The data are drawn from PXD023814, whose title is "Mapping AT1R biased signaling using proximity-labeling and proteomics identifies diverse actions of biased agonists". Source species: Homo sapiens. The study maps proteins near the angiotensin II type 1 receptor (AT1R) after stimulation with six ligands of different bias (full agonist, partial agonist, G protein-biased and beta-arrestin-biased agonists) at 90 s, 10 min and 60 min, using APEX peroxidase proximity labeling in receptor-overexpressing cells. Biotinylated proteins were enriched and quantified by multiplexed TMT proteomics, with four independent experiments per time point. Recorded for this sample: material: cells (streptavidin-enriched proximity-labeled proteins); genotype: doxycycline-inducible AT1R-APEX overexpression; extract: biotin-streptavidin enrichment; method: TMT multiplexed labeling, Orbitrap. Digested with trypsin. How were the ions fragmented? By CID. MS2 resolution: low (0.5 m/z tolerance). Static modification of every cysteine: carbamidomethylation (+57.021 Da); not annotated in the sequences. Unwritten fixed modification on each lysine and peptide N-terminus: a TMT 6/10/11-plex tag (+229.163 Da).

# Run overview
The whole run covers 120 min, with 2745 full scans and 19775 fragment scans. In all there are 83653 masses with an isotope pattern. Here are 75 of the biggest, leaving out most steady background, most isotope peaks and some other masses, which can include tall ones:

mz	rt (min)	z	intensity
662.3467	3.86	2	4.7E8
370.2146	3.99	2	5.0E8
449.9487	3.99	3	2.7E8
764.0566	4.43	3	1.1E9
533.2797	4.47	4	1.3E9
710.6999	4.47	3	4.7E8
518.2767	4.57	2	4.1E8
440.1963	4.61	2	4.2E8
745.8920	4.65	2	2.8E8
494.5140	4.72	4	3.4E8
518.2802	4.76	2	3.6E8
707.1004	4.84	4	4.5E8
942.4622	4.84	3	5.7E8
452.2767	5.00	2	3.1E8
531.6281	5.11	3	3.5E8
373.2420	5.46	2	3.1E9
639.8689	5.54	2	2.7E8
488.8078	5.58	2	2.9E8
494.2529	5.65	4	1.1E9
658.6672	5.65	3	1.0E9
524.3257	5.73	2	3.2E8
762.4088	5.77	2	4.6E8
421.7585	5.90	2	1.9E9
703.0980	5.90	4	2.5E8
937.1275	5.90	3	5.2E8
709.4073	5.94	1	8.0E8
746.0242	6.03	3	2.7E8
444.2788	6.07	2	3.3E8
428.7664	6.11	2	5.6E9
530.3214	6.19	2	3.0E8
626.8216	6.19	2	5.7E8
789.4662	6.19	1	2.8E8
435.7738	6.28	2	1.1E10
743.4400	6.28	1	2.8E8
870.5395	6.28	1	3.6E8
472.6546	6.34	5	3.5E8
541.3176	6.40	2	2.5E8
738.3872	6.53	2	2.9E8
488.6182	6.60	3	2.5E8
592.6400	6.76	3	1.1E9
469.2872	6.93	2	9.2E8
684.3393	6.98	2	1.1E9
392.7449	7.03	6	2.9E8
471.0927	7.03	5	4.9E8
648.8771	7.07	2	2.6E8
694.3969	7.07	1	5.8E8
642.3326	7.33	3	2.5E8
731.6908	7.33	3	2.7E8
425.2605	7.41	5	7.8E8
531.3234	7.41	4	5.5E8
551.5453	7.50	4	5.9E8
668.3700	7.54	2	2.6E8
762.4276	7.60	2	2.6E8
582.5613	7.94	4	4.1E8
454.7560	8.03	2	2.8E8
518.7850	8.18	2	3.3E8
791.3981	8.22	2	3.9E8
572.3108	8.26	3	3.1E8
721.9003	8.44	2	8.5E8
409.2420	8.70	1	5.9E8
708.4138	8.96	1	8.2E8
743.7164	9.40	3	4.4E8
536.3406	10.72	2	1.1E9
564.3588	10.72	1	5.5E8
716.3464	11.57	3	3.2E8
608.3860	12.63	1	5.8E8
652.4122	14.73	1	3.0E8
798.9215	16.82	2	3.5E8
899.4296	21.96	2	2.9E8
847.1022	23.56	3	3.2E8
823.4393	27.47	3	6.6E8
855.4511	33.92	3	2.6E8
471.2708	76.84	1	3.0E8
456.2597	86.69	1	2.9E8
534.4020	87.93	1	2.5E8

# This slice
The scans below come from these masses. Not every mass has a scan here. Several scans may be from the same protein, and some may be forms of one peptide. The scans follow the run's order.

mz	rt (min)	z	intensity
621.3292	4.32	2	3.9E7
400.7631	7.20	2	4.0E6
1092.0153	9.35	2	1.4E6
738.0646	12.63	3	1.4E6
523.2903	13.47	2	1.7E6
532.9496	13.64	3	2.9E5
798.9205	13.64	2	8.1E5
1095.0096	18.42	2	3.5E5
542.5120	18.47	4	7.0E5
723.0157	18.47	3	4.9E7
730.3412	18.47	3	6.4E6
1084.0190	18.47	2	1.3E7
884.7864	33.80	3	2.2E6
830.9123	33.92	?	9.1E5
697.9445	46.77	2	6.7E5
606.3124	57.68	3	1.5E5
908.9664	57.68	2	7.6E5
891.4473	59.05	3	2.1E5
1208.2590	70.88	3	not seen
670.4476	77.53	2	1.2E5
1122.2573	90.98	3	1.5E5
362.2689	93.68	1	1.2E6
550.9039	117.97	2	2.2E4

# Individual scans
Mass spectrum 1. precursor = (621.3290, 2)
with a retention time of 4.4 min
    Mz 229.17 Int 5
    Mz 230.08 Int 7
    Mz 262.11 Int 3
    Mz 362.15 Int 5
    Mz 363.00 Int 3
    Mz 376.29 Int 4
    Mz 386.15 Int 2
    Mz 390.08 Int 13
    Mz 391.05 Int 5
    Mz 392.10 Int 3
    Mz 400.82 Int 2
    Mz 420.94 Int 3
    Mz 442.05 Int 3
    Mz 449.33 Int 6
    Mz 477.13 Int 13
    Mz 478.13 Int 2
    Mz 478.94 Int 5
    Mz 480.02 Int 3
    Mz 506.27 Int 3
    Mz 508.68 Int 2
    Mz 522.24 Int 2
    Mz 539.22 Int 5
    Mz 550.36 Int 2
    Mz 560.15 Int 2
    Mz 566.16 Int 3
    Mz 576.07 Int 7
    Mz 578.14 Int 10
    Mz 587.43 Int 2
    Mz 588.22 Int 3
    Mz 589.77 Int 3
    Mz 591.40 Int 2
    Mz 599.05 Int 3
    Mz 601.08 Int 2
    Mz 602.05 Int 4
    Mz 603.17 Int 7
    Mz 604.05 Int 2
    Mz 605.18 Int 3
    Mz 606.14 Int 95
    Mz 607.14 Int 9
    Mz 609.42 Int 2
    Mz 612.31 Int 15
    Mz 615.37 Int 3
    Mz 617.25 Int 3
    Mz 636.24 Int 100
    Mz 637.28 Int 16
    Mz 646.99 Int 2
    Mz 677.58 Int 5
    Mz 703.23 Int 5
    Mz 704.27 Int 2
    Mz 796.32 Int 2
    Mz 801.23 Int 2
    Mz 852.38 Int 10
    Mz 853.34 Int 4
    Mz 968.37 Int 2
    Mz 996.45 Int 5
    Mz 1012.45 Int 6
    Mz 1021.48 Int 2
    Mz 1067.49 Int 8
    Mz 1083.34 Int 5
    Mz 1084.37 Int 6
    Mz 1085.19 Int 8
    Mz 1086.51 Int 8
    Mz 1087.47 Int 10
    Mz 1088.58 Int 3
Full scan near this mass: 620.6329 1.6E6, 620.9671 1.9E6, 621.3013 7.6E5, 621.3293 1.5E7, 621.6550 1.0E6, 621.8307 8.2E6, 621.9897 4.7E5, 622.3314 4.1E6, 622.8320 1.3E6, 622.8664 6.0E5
Fragment ions:
| m/z | ion |
|---|---|
| 539.22 | y5 |
| 636.24 | y6 +P |
| 852.38 | y8 +SE |
| 390.08 | b1 +C |
| 477.13 | b2 +S |
| 606.14 | b3 +E |
| 703.23 | b4 +P |
| 996.45 | b7 +PPV |
| 1067.49 | b8 +A |
| 522.24 | y5-NH3 |
| 588.22 | b3-H2O |
| 362.15 | a1 |
| 578.14 | a3 |
| 968.37 | a7 |
| 612.31 | precursor-H2O^2 |
| 391.05 | b1 M+1 |
| 478.13 | b2 M+1 |
| 607.14 | b3 M+1 |
| 637.28 | y6 M+1 |
| 704.27 | b4 M+1 |
| 853.34 | y8 M+1 |
Candidate sequences:
1. CSEPPPVAR - 99%
Protein: Insulin receptor substrate 4 (IRS4, O14654)

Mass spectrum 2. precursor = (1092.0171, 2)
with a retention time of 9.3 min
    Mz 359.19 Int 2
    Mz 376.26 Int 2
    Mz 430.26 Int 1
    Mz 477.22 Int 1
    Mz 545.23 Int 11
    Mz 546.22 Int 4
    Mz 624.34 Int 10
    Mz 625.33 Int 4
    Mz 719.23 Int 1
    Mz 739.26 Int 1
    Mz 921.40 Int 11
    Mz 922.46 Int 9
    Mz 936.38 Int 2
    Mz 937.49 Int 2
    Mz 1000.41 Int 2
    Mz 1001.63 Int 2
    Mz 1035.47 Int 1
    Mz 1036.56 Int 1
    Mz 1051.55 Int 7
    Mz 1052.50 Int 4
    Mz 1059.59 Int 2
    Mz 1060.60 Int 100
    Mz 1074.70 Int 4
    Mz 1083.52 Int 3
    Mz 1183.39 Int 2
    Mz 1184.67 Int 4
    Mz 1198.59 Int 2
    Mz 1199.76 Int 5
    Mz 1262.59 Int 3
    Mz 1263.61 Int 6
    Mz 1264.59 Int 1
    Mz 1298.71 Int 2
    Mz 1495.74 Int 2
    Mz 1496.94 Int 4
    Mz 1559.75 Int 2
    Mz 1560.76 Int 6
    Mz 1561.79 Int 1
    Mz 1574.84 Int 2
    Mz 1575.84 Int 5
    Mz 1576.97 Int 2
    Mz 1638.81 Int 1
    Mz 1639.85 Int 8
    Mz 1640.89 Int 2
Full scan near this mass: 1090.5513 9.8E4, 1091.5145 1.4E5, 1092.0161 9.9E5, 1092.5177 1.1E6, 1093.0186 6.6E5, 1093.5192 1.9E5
Fragment ions:
| m/z | ion |
|---|---|
| 376.26 | y1 +K |
| 624.34 | y3 +FT |
| 1262.59 | y8 |
| 430.26 | b2 +EA |
| 545.23 | b3 +D |
| 921.40 | b7 |
| 1183.39 | b9 +YV |
| 1559.75 | b12 +NM[Oxidation]D |
| 546.22 | b3 M+1 |
| 625.33 | y3 M+1 |
Candidate sequences:
1. EADSSSDYVNM[Oxidation]DFTK - 99%
Protein: Insulin receptor substrate 4 (IRS4, O14654)

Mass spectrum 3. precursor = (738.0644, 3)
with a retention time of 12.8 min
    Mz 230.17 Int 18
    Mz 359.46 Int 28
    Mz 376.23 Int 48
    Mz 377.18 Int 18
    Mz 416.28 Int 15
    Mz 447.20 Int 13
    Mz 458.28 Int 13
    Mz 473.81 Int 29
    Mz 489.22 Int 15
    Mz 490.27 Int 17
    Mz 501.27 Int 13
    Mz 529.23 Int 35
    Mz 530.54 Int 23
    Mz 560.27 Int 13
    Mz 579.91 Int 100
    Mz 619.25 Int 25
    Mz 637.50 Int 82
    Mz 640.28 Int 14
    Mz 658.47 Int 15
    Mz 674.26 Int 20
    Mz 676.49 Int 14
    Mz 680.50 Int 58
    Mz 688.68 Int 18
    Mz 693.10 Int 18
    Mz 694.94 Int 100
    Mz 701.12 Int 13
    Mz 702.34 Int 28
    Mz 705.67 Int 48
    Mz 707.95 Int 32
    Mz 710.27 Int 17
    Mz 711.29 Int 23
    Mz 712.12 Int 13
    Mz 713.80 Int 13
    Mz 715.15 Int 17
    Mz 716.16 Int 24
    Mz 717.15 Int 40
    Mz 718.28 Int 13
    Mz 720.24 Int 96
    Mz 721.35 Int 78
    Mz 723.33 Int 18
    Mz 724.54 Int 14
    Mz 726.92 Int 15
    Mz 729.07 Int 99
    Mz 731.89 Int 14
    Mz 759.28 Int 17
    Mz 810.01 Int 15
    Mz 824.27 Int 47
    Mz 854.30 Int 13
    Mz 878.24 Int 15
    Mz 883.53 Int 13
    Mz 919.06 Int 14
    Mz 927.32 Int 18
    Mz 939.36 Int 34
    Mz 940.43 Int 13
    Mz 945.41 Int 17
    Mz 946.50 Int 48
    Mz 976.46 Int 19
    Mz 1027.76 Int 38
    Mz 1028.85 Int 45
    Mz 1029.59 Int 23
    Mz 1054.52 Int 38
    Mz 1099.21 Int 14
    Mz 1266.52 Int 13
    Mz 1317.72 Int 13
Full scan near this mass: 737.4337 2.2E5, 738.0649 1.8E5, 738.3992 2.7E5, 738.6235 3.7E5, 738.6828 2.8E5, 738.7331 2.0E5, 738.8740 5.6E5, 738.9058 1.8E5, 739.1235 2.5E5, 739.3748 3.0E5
Fragment ions:
| m/z | ion |
|---|---|
| 376.23 | y1 +K |
| 447.20 | y2 +A |
| 824.27 | y5 +ETF |
| 939.36 | y6 +D |
| 1054.52 | y7 +D |
| 1266.52 | y9 +PD |
| 878.24 | y11^2 +MK |
| 927.32 | y12^2 +V |
| 458.28 | b2 +EV |
| 946.50 | b4 +MK |
| 473.81 | b4^2 |
| 579.91 | b6^2 +PD |
| 637.50 | b7^2 +D |
| 694.94 | b8^2 +D |
| 759.28 | b9^2 +E |
| 810.01 | b10^2 +T |
| 883.53 | b11^2 +F |
| 940.43 | y6 M+1 |
Candidate sequences:
1. EVMKPDDDETFAK - 99%
Protein: Supervillin (SVIL, O95425)

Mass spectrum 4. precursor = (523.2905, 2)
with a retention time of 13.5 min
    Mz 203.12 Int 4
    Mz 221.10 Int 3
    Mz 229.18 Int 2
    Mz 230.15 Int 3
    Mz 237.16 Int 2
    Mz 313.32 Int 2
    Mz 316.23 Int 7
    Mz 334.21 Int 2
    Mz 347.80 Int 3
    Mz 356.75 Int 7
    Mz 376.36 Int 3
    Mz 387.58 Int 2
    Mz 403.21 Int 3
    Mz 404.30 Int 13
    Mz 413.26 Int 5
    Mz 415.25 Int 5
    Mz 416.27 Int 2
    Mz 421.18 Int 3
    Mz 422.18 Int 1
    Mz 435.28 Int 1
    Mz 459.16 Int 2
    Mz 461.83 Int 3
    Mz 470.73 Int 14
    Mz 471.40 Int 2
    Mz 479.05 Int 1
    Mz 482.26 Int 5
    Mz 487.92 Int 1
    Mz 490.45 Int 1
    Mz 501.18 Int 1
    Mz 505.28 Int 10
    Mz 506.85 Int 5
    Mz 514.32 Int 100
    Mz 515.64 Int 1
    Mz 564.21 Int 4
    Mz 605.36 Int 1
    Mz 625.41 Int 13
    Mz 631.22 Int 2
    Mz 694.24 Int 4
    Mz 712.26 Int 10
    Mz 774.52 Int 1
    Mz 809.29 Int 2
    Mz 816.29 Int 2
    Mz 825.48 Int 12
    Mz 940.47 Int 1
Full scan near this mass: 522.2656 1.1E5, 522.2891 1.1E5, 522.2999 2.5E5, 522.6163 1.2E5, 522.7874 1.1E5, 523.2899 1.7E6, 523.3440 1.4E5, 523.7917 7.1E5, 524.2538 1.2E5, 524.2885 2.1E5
Fragment ions:
| m/z | ion |
|---|---|
| 221.10 | y2 +DS |
| 421.18 | y4 +SL |
| 631.22 | y6 +PL |
| 415.25 | b2 +AN |
| 625.41 | b4 +PL |
| 712.26 | b5 +S |
| 825.48 | b6 +L |
| 203.12 | y2-H2O |
| 316.23 | y3-H2O |
| 403.21 | y4-H2O |
| 514.32 | precursor-H2O^2 |
| 416.27 | b2 M+1 |
| 422.18 | y4 M+1 |
Candidate sequences:
1. ANPLSLDS - 99%
Protein: Insulin receptor substrate 4 (IRS4, O14654)

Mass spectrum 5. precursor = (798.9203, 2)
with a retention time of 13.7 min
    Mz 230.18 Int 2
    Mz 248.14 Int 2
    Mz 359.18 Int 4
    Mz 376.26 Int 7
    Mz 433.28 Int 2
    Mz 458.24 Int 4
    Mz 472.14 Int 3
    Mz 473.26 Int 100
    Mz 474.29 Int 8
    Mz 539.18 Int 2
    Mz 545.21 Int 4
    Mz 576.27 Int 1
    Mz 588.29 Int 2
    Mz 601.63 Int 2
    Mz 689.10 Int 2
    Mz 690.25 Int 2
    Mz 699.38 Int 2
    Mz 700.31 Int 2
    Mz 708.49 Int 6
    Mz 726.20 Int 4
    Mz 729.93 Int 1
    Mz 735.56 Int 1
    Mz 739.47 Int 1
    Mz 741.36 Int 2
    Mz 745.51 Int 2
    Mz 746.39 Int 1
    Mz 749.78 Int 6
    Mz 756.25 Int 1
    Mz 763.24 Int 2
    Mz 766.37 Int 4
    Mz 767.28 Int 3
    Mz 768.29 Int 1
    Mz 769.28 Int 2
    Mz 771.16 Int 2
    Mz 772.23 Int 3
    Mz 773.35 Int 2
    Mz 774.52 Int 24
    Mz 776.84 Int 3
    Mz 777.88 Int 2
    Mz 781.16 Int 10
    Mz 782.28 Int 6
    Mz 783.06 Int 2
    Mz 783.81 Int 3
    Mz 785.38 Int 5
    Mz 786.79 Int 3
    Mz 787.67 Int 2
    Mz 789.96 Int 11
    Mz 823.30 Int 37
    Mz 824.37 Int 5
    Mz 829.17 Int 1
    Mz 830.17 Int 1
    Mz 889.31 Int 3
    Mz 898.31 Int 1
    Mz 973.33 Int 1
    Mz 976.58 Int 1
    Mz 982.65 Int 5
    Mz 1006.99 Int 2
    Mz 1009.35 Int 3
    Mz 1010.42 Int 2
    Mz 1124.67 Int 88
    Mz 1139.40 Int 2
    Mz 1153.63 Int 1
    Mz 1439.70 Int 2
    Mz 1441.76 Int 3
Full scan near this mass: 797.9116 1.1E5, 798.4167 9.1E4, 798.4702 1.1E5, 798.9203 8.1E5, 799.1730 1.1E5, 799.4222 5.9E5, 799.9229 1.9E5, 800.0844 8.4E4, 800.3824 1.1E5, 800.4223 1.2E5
Fragment ions:
| m/z | ion |
|---|---|
| 376.26 | y1 +K |
| 473.26 | y2 +P |
| 588.29 | y3 +D |
| 774.52 | y4 +W |
| 889.31 | y5 +N[Deamidated] |
| 458.24 | b2 +EV |
| 545.21 | b3 +S |
| 708.49 | b4 +Y |
| 823.30 | b5 +N[Deamidated] |
| 1009.35 | b6 +W |
| 1124.67 | b7 +D |
| 690.25 | b4-H2O |
| 789.96 | precursor-H2O^2 |
| 474.29 | y2 M+1 |
| 824.37 | b5 M+1 |
| 1010.42 | b6 M+1 |
Candidate sequences:
1. EVSYN[Deamidated]WDPK - 99%
Protein: Insulin receptor substrate 4 (IRS4, O14654)

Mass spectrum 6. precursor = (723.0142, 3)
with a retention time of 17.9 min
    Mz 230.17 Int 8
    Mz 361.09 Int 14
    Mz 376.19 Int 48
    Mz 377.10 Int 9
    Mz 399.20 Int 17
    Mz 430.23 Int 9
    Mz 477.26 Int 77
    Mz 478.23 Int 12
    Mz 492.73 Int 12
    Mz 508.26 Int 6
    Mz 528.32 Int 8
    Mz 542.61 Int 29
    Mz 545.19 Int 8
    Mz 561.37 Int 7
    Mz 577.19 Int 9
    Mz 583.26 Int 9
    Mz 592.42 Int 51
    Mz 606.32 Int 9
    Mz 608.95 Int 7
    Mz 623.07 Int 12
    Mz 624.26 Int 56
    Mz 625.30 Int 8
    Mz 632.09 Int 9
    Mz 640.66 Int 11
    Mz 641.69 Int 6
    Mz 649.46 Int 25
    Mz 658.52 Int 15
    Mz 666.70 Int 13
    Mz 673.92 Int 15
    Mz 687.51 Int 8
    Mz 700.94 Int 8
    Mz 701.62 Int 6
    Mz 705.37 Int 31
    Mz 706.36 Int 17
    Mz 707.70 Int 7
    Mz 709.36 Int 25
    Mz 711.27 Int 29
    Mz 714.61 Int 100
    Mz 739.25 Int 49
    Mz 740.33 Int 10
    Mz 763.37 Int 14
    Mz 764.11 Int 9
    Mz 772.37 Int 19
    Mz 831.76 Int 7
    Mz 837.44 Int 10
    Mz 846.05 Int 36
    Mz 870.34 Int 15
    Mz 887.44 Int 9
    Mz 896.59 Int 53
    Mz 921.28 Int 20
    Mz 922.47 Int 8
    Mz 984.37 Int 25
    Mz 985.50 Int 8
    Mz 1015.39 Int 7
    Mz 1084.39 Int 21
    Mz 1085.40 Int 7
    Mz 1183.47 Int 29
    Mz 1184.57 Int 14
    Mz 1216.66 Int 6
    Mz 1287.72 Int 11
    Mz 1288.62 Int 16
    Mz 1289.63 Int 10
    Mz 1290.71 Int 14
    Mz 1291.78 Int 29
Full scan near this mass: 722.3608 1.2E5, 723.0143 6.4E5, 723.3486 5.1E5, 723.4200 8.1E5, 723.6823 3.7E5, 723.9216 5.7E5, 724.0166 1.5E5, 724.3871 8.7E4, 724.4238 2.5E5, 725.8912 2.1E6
Against scan 2, the neutral mass is about 16.00 Da lighter. Shared peaks include that scan's b2, b3, b7, b9, y1 and y3.
Fragment ions:
| m/z | ion |
|---|---|
| 376.19 | y1 +K |
| 477.26 | y2 +T |
| 624.26 | y3 +F |
| 739.25 | y4 +D |
| 870.34 | y5 +M |
| 984.37 | y6 +N |
| 492.73 | y6^2 |
| 430.23 | b2 +EA |
| 545.19 | b3 +D |
| 632.09 | b4 +S |
| 921.28 | b7 +SSD |
| 1084.39 | b8 +Y |
| 1183.47 | b9 +V |
| 592.42 | b9^2 |
| 649.46 | b10^2 +N |
| 714.61 | b11^2 +M |
| 772.37 | b12^2 +D |
| 846.05 | b13^2 +F |
| 896.59 | b14^2 +T |
| 606.32 | y3-H2O |
| 583.26 | b9-H2O^2 |
| 763.37 | b12-H2O^2 |
| 887.44 | b14-H2O^2 |
| 542.61 | b8^2 or y7^2 |
| 377.10 | y1 M+1 |
| 478.23 | y2 M+1 |
| 625.30 | y3 M+1 |
| 740.33 | y4 M+1 |
| 922.47 | b7 M+1 |
| 985.50 | y6 M+1 |
| 1085.40 | b8 M+1 |
| 1184.57 | b9 M+1 |
Candidate sequences:
1. EADSSSDYVNMDFTK - 99%
Protein: Insulin receptor substrate 4 (IRS4, O14654)

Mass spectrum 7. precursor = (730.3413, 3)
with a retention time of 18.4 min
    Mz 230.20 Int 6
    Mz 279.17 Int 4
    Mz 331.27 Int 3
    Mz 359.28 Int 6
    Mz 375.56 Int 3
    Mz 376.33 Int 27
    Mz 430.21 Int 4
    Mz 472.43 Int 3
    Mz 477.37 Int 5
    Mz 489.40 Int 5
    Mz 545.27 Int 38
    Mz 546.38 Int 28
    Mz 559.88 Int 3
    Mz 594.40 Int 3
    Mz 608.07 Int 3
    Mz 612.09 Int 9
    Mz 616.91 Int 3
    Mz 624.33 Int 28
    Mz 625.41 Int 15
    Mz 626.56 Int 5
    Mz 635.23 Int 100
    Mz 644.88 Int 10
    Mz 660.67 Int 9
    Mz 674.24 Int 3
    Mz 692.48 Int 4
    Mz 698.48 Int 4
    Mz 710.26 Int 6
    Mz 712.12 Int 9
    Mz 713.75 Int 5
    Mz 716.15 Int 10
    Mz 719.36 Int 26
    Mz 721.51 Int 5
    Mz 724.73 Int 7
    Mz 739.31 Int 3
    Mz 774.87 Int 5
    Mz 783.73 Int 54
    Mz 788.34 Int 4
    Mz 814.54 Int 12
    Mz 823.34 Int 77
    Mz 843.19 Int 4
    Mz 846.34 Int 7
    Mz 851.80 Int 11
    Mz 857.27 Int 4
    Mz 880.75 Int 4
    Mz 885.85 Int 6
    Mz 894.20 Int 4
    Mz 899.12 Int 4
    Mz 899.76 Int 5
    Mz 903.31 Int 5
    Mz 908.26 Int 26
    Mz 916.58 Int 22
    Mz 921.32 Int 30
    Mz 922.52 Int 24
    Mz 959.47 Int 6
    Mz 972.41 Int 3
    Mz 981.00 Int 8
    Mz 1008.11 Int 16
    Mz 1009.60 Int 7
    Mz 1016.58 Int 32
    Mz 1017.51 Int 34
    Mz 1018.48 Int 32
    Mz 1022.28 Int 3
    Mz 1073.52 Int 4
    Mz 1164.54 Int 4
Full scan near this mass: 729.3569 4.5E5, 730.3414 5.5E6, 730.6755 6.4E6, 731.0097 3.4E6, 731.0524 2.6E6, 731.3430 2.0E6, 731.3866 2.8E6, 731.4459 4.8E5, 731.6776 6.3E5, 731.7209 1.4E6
Compared with scan 6, the neutral mass is about 21.98 Da heavier. The peaks in common include scan 6's b2, b3, b7, y1, y2 and y3. Moved by the same mass, divided by the ion's charge: scan 6's b12^2 to 783.73.
Fragment ions:
| m/z | ion |
|---|---|
| 376.33 | y1 +K |
| 477.37 | y2 +T |
| 624.33 | y3 +F |
| 635.23 | y8^2 |
| 692.48 | y9^2 +D |
| 823.34 | y12^2 +SSS |
| 430.21 | b2 +EA |
| 545.27 | b3 +D |
| 719.36 | b5 +SS |
| 921.32 | b7 +SD |
| 783.73 | b12^2 |
| 788.34 | b6-H2O |
| 331.27 | a1 |
Candidate sequences:
1. EADSSSDYVNMDFTK + a sodium ion in place of a proton (+21.982 Da) (site open) - 90%
Protein: Insulin receptor substrate 4 (IRS4, O14654)

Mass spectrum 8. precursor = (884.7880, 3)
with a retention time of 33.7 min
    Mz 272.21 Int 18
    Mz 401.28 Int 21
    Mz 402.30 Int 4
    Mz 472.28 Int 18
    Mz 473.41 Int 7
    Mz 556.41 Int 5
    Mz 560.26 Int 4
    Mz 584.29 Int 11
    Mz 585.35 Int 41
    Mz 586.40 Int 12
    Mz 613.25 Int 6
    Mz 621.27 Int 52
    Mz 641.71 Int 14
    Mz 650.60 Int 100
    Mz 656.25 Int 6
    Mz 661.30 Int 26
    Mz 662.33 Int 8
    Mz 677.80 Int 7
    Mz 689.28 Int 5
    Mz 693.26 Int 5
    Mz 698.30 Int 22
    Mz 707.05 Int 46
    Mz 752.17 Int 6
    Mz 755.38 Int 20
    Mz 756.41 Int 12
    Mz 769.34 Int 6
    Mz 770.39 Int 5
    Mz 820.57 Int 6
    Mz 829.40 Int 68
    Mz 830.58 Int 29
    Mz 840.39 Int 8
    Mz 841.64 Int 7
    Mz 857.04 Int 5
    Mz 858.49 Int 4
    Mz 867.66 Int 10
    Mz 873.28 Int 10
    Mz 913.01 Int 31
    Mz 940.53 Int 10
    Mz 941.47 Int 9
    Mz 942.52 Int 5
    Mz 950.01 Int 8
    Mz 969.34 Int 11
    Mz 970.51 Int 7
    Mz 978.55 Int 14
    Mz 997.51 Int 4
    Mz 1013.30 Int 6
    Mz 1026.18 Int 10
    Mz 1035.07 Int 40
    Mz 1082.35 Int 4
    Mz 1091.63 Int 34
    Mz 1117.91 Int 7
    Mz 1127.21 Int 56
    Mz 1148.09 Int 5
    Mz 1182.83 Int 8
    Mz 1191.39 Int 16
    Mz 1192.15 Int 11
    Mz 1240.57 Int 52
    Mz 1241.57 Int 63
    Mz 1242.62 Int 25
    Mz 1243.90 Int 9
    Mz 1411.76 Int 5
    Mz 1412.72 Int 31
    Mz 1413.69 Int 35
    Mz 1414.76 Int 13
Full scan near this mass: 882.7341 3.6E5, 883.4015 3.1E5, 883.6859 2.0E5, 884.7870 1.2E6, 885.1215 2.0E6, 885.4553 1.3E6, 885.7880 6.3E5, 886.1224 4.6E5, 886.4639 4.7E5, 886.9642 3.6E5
Fragment ions:
| m/z | ion |
|---|---|
| 272.21 | y2 +PR |
| 401.28 | y3 +E |
| 472.28 | y4 +A |
| 585.35 | y5 +I |
| 941.47 | y8 +WGI |
| 1240.57 | y11 +PDS |
| 621.27 | y11^2 |
| 820.57 | y15^2 |
| 560.26 | b3 +ESN |
| 661.30 | b4 +T |
| 829.40 | b6 +PA |
| 650.60 | b11^2 |
| 1412.72 | b12 +L |
| 707.05 | b12^2 |
| 1191.39 | b21^2 |
| 940.53 | b16-H2O^2 |
| 755.38 | y7 or b13^2 |
| 402.30 | y3 M+1 |
| 473.41 | y4 M+1 |
| 586.40 | y5 M+1 |
| 662.33 | b4 M+1 |
| 830.58 | b6 M+1 |
| 942.52 | y8 M+1 |
| 1413.69 | b12 M+1 |
Candidate sequences:
1. ESNTPAPSTQGLPDSWGIIAEPR - 99%
Protein: Insulin receptor substrate 4 (IRS4, O14654)

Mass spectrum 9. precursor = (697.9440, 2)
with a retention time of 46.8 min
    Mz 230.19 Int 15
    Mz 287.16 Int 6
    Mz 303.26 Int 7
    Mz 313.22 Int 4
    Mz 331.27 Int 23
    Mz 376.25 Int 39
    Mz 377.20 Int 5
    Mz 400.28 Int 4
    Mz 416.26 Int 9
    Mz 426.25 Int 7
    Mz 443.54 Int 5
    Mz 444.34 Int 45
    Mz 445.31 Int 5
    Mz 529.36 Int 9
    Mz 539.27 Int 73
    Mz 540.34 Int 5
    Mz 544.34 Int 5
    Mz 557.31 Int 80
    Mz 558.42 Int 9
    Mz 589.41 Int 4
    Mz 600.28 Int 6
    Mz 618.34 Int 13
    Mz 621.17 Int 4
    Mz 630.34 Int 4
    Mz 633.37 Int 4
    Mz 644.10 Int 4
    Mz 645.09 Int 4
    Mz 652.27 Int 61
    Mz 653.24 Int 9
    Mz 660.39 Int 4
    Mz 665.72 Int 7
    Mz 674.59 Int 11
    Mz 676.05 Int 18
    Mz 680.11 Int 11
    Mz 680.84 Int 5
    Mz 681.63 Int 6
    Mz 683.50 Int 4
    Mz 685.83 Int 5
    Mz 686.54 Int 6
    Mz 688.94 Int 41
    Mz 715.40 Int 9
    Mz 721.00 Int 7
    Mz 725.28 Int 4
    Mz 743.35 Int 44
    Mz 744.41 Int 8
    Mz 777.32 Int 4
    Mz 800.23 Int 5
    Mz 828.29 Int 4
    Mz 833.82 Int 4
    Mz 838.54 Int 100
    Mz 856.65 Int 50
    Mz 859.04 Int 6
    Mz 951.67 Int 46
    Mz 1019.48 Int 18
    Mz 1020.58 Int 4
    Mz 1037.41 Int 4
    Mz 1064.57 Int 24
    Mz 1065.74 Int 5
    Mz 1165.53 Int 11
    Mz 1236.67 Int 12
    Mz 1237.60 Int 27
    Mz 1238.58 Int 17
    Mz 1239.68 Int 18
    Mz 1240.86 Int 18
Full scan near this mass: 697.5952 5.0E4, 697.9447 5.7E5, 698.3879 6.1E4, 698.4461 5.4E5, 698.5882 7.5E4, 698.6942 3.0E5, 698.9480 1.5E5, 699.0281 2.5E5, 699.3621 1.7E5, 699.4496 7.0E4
Fragment ions:
| m/z | ion |
|---|---|
| 376.25 | y1 +K |
| 539.27 | y2 +Y |
| 652.27 | y3 +L |
| 838.54 | y4 +W |
| 951.67 | y5 +L |
| 1064.57 | y6 +L |
| 331.27 | b1 +T |
| 444.34 | b2 +L |
| 557.31 | b3 +L |
| 743.35 | b4 +W |
| 856.65 | b5 +L |
| 1019.48 | b6 +Y |
| 426.25 | b2-H2O |
| 725.28 | b4-H2O |
| 303.26 | a1 |
| 416.26 | a2 |
| 529.36 | a3 |
| 715.40 | a4 |
| 688.94 | precursor-H2O^2 |
| 377.20 | y1 M+1 |
| 445.31 | b2 M+1 |
| 540.34 | y2 M+1 |
| 558.42 | b3 M+1 |
| 653.24 | y3 M+1 |
| 744.41 | b4 M+1 |
| 1020.58 | b6 M+1 |
| 1065.74 | y6 M+1 |
Candidate sequences:
1. TLLWLYK - 99%
Protein: Elongation factor 1-gamma (EEF1G, P26641)

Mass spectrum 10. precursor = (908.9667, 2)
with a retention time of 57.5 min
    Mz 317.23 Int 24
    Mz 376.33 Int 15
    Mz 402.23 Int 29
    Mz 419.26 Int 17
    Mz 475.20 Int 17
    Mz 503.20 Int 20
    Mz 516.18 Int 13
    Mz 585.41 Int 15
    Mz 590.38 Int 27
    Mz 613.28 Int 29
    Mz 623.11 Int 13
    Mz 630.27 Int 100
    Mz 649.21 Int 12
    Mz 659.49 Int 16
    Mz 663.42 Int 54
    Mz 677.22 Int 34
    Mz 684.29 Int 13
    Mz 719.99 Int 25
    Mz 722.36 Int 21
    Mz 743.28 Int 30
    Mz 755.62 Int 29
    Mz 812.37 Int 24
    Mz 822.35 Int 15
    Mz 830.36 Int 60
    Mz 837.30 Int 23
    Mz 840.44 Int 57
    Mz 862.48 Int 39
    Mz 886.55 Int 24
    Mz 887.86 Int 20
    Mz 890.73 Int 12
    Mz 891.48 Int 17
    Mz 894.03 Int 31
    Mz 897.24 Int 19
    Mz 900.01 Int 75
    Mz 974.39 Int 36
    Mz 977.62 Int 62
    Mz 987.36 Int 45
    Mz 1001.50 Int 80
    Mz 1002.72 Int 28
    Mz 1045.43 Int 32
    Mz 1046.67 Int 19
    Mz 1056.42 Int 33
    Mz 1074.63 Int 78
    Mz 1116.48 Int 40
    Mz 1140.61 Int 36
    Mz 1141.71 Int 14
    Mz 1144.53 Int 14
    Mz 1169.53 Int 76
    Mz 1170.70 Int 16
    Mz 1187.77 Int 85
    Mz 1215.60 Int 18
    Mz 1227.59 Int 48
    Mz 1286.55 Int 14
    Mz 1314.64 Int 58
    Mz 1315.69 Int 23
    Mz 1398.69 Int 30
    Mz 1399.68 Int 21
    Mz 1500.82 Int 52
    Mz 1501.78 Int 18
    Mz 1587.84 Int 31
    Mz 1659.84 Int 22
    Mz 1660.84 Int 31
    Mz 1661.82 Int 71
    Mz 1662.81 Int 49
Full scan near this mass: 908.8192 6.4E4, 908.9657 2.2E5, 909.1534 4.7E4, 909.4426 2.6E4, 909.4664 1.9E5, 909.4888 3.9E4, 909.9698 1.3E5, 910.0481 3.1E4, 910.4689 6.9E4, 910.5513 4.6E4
Fragment ions:
| m/z | ion |
|---|---|
| 419.26 | y3 +PFR |
| 630.27 | y5 +PN |
| 743.28 | y6 +L |
| 830.36 | y7 +S |
| 977.62 | y8 +F |
| 1140.61 | y9 +Y |
| 1227.59 | y10 +S |
| 1314.64 | y11 +S |
| 1500.82 | y12 +W |
| 317.23 | b1 +S |
| 503.20 | b2 +W |
| 590.38 | b3 +S |
| 677.22 | b4 +S |
| 840.44 | b5 +Y |
| 987.36 | b6 +F |
| 1074.63 | b7 +S |
| 1187.77 | b8 +L |
| 1398.69 | b10 +PN |
| 402.23 | y3-NH3 |
| 516.18 | y4-NH3 |
| 613.28 | y5-NH3 |
| 659.49 | b4-H2O |
| 822.35 | b5-H2O |
| 1056.42 | b7-H2O |
| 1169.53 | b8-H2O |
| 475.20 | a2 |
| 649.21 | a4 or y11-H2O^2 |
| 812.37 | a5 or y7-H2O |
| 900.01 | precursor-H2O^2 |
| 1141.71 | y9 M+1 |
| 1170.70 | b8-H2O M+1 |
| 1315.69 | y11 M+1 |
| 1399.68 | b10 M+1 |
| 1501.78 | y12 M+1 |
Candidate sequences:
1. SWSSYFSLPNPFR - 99%
Protein: Insulin receptor substrate 4 (IRS4, O14654)

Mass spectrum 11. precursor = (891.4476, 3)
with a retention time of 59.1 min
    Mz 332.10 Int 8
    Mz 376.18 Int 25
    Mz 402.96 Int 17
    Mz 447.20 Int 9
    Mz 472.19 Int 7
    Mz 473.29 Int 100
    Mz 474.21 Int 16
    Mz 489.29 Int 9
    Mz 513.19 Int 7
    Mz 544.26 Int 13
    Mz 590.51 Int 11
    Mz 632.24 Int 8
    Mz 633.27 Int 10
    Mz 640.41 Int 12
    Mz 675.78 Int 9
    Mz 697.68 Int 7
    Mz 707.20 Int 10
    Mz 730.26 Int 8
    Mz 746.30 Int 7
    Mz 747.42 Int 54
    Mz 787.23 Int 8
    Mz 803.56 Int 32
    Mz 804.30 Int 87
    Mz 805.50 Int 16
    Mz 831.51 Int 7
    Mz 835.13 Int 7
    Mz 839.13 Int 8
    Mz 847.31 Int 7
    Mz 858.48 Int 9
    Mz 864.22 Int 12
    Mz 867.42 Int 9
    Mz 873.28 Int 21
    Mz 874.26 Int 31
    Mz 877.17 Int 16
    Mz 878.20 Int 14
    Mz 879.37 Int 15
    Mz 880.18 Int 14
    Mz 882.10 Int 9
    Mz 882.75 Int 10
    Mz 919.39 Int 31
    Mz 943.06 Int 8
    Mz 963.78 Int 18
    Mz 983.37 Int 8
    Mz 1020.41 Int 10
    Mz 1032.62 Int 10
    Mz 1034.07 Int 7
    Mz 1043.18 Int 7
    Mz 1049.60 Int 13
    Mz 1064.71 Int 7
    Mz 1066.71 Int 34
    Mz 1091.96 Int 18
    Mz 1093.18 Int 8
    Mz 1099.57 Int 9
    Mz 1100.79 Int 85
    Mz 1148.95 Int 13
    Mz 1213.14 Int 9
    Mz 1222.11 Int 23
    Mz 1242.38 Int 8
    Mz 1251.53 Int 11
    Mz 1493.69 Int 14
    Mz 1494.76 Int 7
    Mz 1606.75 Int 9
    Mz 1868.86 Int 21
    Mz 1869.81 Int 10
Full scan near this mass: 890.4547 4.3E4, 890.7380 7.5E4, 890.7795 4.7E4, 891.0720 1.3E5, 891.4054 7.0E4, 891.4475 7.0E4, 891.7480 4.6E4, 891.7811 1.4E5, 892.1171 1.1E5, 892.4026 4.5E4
Fragment ions:
| m/z | ion |
|---|---|
| 376.18 | y1 +K |
| 473.29 | y2 +P |
| 544.26 | y3 +A |
| 707.20 | y4 +Y |
| 804.30 | y5 +P |
| 402.96 | y5^2 |
| 919.39 | y6 +D |
| 1066.71 | y7 +F |
| 590.51 | y8^2 +I |
| 513.19 | b3 +SPV |
| 1493.69 | b11 |
| 747.42 | b11^2 |
| 1606.75 | b12 +I |
| 803.56 | b12^2 |
| 877.17 | b13^2 +F |
| 1868.86 | b14 +D |
| 983.37 | b15^2 +P |
| 1100.79 | b17^2 +YA |
| 1148.95 | b18^2 +P |
| 1049.60 | y7-NH3 |
| 474.21 | y2 M+1 |
| 805.50 | y5 M+1 |
| 1494.76 | b11 M+1 |
| 1869.81 | b14 M+1 |
Candidate sequences:
1. SPVEMDEDFDVIFDPYAPK - 99%
Protein: Supervillin (SVIL, O95425)

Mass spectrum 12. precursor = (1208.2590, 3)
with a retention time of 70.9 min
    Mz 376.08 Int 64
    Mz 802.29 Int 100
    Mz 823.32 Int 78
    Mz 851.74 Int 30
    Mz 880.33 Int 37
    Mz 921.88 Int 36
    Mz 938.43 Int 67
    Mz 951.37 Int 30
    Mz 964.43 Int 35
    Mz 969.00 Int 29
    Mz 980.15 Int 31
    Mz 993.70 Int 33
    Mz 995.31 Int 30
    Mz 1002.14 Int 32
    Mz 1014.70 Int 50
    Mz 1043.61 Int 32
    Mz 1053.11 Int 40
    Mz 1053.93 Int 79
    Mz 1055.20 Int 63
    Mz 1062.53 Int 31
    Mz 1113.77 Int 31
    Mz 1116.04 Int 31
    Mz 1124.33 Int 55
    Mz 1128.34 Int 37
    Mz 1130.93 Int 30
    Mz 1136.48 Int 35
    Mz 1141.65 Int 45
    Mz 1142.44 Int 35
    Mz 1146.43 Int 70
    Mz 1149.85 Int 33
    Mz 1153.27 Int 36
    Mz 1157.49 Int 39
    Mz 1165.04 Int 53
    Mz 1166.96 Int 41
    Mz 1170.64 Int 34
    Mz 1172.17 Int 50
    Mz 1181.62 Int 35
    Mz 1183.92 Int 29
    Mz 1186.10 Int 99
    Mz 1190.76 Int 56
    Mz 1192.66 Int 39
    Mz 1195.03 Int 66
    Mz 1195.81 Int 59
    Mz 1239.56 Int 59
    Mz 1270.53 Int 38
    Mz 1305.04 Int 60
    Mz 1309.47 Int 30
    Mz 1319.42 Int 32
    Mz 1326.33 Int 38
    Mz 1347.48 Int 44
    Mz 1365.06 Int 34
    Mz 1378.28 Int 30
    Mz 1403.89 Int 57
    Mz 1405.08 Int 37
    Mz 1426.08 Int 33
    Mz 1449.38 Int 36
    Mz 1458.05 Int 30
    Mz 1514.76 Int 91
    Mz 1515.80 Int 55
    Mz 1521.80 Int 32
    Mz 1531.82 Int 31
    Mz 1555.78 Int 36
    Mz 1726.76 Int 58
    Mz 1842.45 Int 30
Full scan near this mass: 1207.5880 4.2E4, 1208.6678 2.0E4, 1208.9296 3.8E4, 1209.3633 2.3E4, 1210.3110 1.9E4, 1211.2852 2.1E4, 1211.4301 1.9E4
Fragment ions:
| m/z | ion |
|---|---|
| 376.08 | y1 +K |
| 802.29 | y5 |
| 1014.70 | y7 +LV |
| 1055.20 | y17^2 |
| 1192.66 | y19^2 +QF |
| 1458.05 | y24^2 |
| 1531.82 | y25^2 +F |
| 823.32 | b5 |
| 938.43 | b6 +D |
| 1124.33 | b8 +DA |
| 1239.56 | b9 +D |
| 1514.76 | b11 +QF |
| 1726.76 | b13 +PD |
| 1305.04 | b21^2 |
| 1183.92 | y19-H2O^2 |
| 969.00 | b15-H2O^2 |
| 1515.80 | b11 M+1 |
Candidate sequences:
1. EAMFDDDADQFPDDLSLDHSDLVAELLK - 90%
Protein: Isoform 3 of CLIP-associating protein 2 (CLASP2, O75122-3) (or a close relative)

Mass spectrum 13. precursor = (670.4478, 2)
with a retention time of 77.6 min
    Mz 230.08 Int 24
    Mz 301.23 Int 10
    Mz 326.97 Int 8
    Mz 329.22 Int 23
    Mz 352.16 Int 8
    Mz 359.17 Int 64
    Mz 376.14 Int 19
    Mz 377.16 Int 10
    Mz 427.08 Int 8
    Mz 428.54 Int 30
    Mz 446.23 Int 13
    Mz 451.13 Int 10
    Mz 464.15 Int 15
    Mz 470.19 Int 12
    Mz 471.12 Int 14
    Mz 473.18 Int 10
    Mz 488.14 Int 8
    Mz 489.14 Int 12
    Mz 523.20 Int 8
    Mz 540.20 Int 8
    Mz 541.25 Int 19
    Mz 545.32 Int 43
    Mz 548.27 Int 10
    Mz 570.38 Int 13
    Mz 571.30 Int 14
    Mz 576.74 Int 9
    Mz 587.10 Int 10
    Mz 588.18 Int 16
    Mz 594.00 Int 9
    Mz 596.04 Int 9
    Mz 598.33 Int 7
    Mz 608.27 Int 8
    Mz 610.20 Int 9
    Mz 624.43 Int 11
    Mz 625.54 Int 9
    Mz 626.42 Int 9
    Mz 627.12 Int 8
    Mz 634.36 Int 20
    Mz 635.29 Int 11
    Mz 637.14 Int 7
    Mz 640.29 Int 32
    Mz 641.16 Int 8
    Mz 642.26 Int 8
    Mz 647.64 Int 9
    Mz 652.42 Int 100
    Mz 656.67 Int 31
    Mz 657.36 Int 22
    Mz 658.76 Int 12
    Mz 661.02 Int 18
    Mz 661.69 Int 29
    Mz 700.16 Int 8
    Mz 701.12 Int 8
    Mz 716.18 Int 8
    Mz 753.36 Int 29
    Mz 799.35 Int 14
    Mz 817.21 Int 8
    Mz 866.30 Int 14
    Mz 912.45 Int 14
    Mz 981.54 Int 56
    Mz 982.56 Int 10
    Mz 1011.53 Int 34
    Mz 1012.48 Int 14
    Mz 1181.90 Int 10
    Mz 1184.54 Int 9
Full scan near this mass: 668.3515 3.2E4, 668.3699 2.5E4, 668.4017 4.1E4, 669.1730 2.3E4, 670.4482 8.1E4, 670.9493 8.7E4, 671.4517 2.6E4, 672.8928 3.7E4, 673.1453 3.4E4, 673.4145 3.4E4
Fragment ions:
| m/z | ion |
|---|---|
| 359.17 | y3 +ALR |
| 587.10 | y5 +ID |
| 799.35 | y7 +VL |
| 912.45 | y8 +L |
| 1011.53 | y9 +V |
| 329.22 | b1 +V |
| 541.25 | b3 +VL |
| 640.29 | b4 +V |
| 753.36 | b5 +L |
| 981.54 | b7 +ID |
| 523.20 | b3-H2O |
| 641.16 | b4 M+1 |
| 982.56 | b7 M+1 |
| 1012.48 | y9 M+1 |
Candidate sequences:
1. VVLVLIDALR - 50%
2. VVIVLIDALR - 50%
Protein: GPI ethanolamine phosphate transferase 3, catalytic subunit (PIGO, Q8TEQ8) (or a close relative)

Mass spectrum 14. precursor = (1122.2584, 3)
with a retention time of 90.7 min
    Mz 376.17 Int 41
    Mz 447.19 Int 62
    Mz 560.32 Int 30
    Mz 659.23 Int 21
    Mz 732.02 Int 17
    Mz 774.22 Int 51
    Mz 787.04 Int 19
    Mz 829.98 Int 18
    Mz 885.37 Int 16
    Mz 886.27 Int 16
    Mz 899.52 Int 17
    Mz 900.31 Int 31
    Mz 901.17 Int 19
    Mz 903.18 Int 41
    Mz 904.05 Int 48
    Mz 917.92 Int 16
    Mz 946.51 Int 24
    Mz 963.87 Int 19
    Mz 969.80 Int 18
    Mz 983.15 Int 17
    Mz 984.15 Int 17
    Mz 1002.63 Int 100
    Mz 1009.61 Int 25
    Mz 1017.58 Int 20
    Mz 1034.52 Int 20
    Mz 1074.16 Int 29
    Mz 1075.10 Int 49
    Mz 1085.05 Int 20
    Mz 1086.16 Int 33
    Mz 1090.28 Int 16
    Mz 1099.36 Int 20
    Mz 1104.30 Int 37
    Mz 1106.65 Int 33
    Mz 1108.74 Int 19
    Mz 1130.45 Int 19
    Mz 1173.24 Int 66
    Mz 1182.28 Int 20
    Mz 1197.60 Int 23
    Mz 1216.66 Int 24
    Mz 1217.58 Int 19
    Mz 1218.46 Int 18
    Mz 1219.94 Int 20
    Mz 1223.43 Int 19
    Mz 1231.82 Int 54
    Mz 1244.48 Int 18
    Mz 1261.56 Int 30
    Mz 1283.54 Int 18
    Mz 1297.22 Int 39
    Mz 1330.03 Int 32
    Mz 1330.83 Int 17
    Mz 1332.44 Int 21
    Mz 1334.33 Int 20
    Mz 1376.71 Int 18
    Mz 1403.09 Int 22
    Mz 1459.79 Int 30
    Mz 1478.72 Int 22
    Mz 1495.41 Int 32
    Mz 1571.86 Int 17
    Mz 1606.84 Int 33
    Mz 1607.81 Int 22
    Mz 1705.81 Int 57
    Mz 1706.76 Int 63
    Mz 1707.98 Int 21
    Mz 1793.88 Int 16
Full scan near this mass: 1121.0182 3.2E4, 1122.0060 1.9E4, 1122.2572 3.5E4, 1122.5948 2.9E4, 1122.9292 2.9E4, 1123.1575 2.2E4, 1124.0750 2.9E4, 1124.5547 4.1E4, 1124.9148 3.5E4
Fragment ions:
| m/z | ion |
|---|---|
| 376.17 | y1 +K |
| 447.19 | y2 +A |
| 560.32 | y3 +L |
| 659.23 | y4 +V |
| 774.22 | y5 +D |
| 903.18 | y6 +E |
| 1002.63 | y7 +V |
| 1216.66 | y9 +TL |
| 1330.03 | y10 +I |
| 1571.86 | y12 +NQ |
| 829.98 | y13^2 +S |
| 1182.28 | y19^2 |
| 900.31 | b6 |
| 1130.45 | b8 +TE |
| 1261.56 | b9 +M |
| 1376.71 | b10 +D |
| 1606.84 | b12 +TE |
| 1705.81 | b13 +V |
| 1403.09 | b23^2 |
| 885.37 | y6-H2O |
| 1108.74 | y18-H2O^2 |
| 901.17 | b6 M+1 |
| 1217.58 | y9 M+1 |
| 1330.83 | y10 M+1 |
| 1607.81 | b12 M+1 |
| 1706.76 | b13 M+1 |
Candidate sequences:
1. EDIAEITEMDTEVSNQITLVEDVLAK at M+1 - 80%
2. EDIAEITEMDTEVSN[Deamidated]QITLVEDVLAK - 15%
Protein: Supervillin (SVIL, O95425)

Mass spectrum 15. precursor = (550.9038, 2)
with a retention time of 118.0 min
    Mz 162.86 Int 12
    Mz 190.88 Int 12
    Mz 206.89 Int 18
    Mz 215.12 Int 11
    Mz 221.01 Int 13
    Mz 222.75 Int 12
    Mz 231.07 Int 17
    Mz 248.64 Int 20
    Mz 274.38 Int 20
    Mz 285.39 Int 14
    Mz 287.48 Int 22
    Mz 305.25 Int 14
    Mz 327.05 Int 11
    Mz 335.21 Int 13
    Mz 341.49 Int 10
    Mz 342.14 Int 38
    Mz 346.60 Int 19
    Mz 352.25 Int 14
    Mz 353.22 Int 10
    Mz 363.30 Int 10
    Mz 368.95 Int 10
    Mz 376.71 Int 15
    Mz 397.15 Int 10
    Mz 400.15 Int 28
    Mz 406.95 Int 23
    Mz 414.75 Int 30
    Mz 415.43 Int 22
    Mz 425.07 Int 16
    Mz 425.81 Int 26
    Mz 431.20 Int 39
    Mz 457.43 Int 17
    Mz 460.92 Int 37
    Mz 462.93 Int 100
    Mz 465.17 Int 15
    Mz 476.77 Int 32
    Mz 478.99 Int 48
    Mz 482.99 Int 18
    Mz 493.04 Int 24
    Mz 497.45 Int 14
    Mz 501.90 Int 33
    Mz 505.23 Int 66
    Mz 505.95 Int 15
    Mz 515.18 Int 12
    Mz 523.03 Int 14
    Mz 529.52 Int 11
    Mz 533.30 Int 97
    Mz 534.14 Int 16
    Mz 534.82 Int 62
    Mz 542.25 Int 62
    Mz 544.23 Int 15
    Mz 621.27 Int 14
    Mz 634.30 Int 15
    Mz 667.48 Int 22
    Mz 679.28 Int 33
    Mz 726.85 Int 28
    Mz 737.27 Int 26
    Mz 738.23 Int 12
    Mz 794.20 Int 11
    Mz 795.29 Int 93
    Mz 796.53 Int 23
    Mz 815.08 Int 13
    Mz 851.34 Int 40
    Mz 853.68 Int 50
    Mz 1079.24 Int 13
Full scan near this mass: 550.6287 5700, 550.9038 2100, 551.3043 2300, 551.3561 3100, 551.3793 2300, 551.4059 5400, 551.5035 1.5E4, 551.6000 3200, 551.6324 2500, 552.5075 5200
Fragment ions: nothing assigned
Candidate sequences: unidentified

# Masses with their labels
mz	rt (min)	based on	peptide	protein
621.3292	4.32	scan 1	CSEPPPVAR	IRS4
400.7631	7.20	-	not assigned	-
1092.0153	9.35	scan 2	EADSSSDYVNM[Oxidation]DFTK	IRS4
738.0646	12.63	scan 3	EVMKPDDDETFAK	SVIL
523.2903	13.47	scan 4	ANPLSLDS	IRS4
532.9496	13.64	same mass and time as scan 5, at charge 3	EVSYN[Deamidated]WDPK	IRS4
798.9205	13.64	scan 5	EVSYN[Deamidated]WDPK	IRS4
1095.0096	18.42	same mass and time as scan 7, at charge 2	EADSSSDYVNMDFTK with a sodium ion in place of a proton (+21.982 Da) (unlocalised)	IRS4
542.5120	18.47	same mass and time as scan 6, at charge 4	EADSSSDYVNMDFTK	IRS4
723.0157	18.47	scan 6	EADSSSDYVNMDFTK	IRS4
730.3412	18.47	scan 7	EADSSSDYVNMDFTK with a sodium ion in place of a proton (+21.982 Da); the site is not settled	IRS4
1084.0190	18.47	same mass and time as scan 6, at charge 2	EADSSSDYVNMDFTK	IRS4
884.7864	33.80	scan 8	ESNTPAPSTQGLPDSWGIIAEPR	IRS4
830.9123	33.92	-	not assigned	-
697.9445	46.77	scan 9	TLLWLYK	EEF1G
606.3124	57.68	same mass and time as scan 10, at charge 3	SWSSYFSLPNPFR	IRS4
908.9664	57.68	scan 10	SWSSYFSLPNPFR	IRS4
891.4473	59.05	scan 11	SPVEMDEDFDVIFDPYAPK	SVIL
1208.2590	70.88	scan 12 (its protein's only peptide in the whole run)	EAMFDDDADQFPDDLSLDHSDLVAELLK	CLASP2 (or a close relative) (rests on one peptide)
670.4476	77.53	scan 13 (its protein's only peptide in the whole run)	VVLVLIDALR (I or L uncertain)	PIGO (or a close relative) (rests on one peptide)
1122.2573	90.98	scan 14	EDIAEITEMDTEVSNQITLVEDVLAK at M+1 (uncertain)	SVIL
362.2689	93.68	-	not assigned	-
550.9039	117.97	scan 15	not assigned	-

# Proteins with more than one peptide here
- Scans 1, 2, 4, 5, 6, 7, 8 and 10: 6 peptides of Insulin receptor substrate 4 (IRS4, O14654). These scans cover residues 804-816, 844-852, 914-928, 930-952, 985-992 and 1065-1073 of its 1257 residues.
- Scans 3, 11 and 14: 3 peptides of Supervillin (SVIL, O95425). These scans cover residues 1298-1310, 1322-1340 and 2126-2151 of its 2214 residues.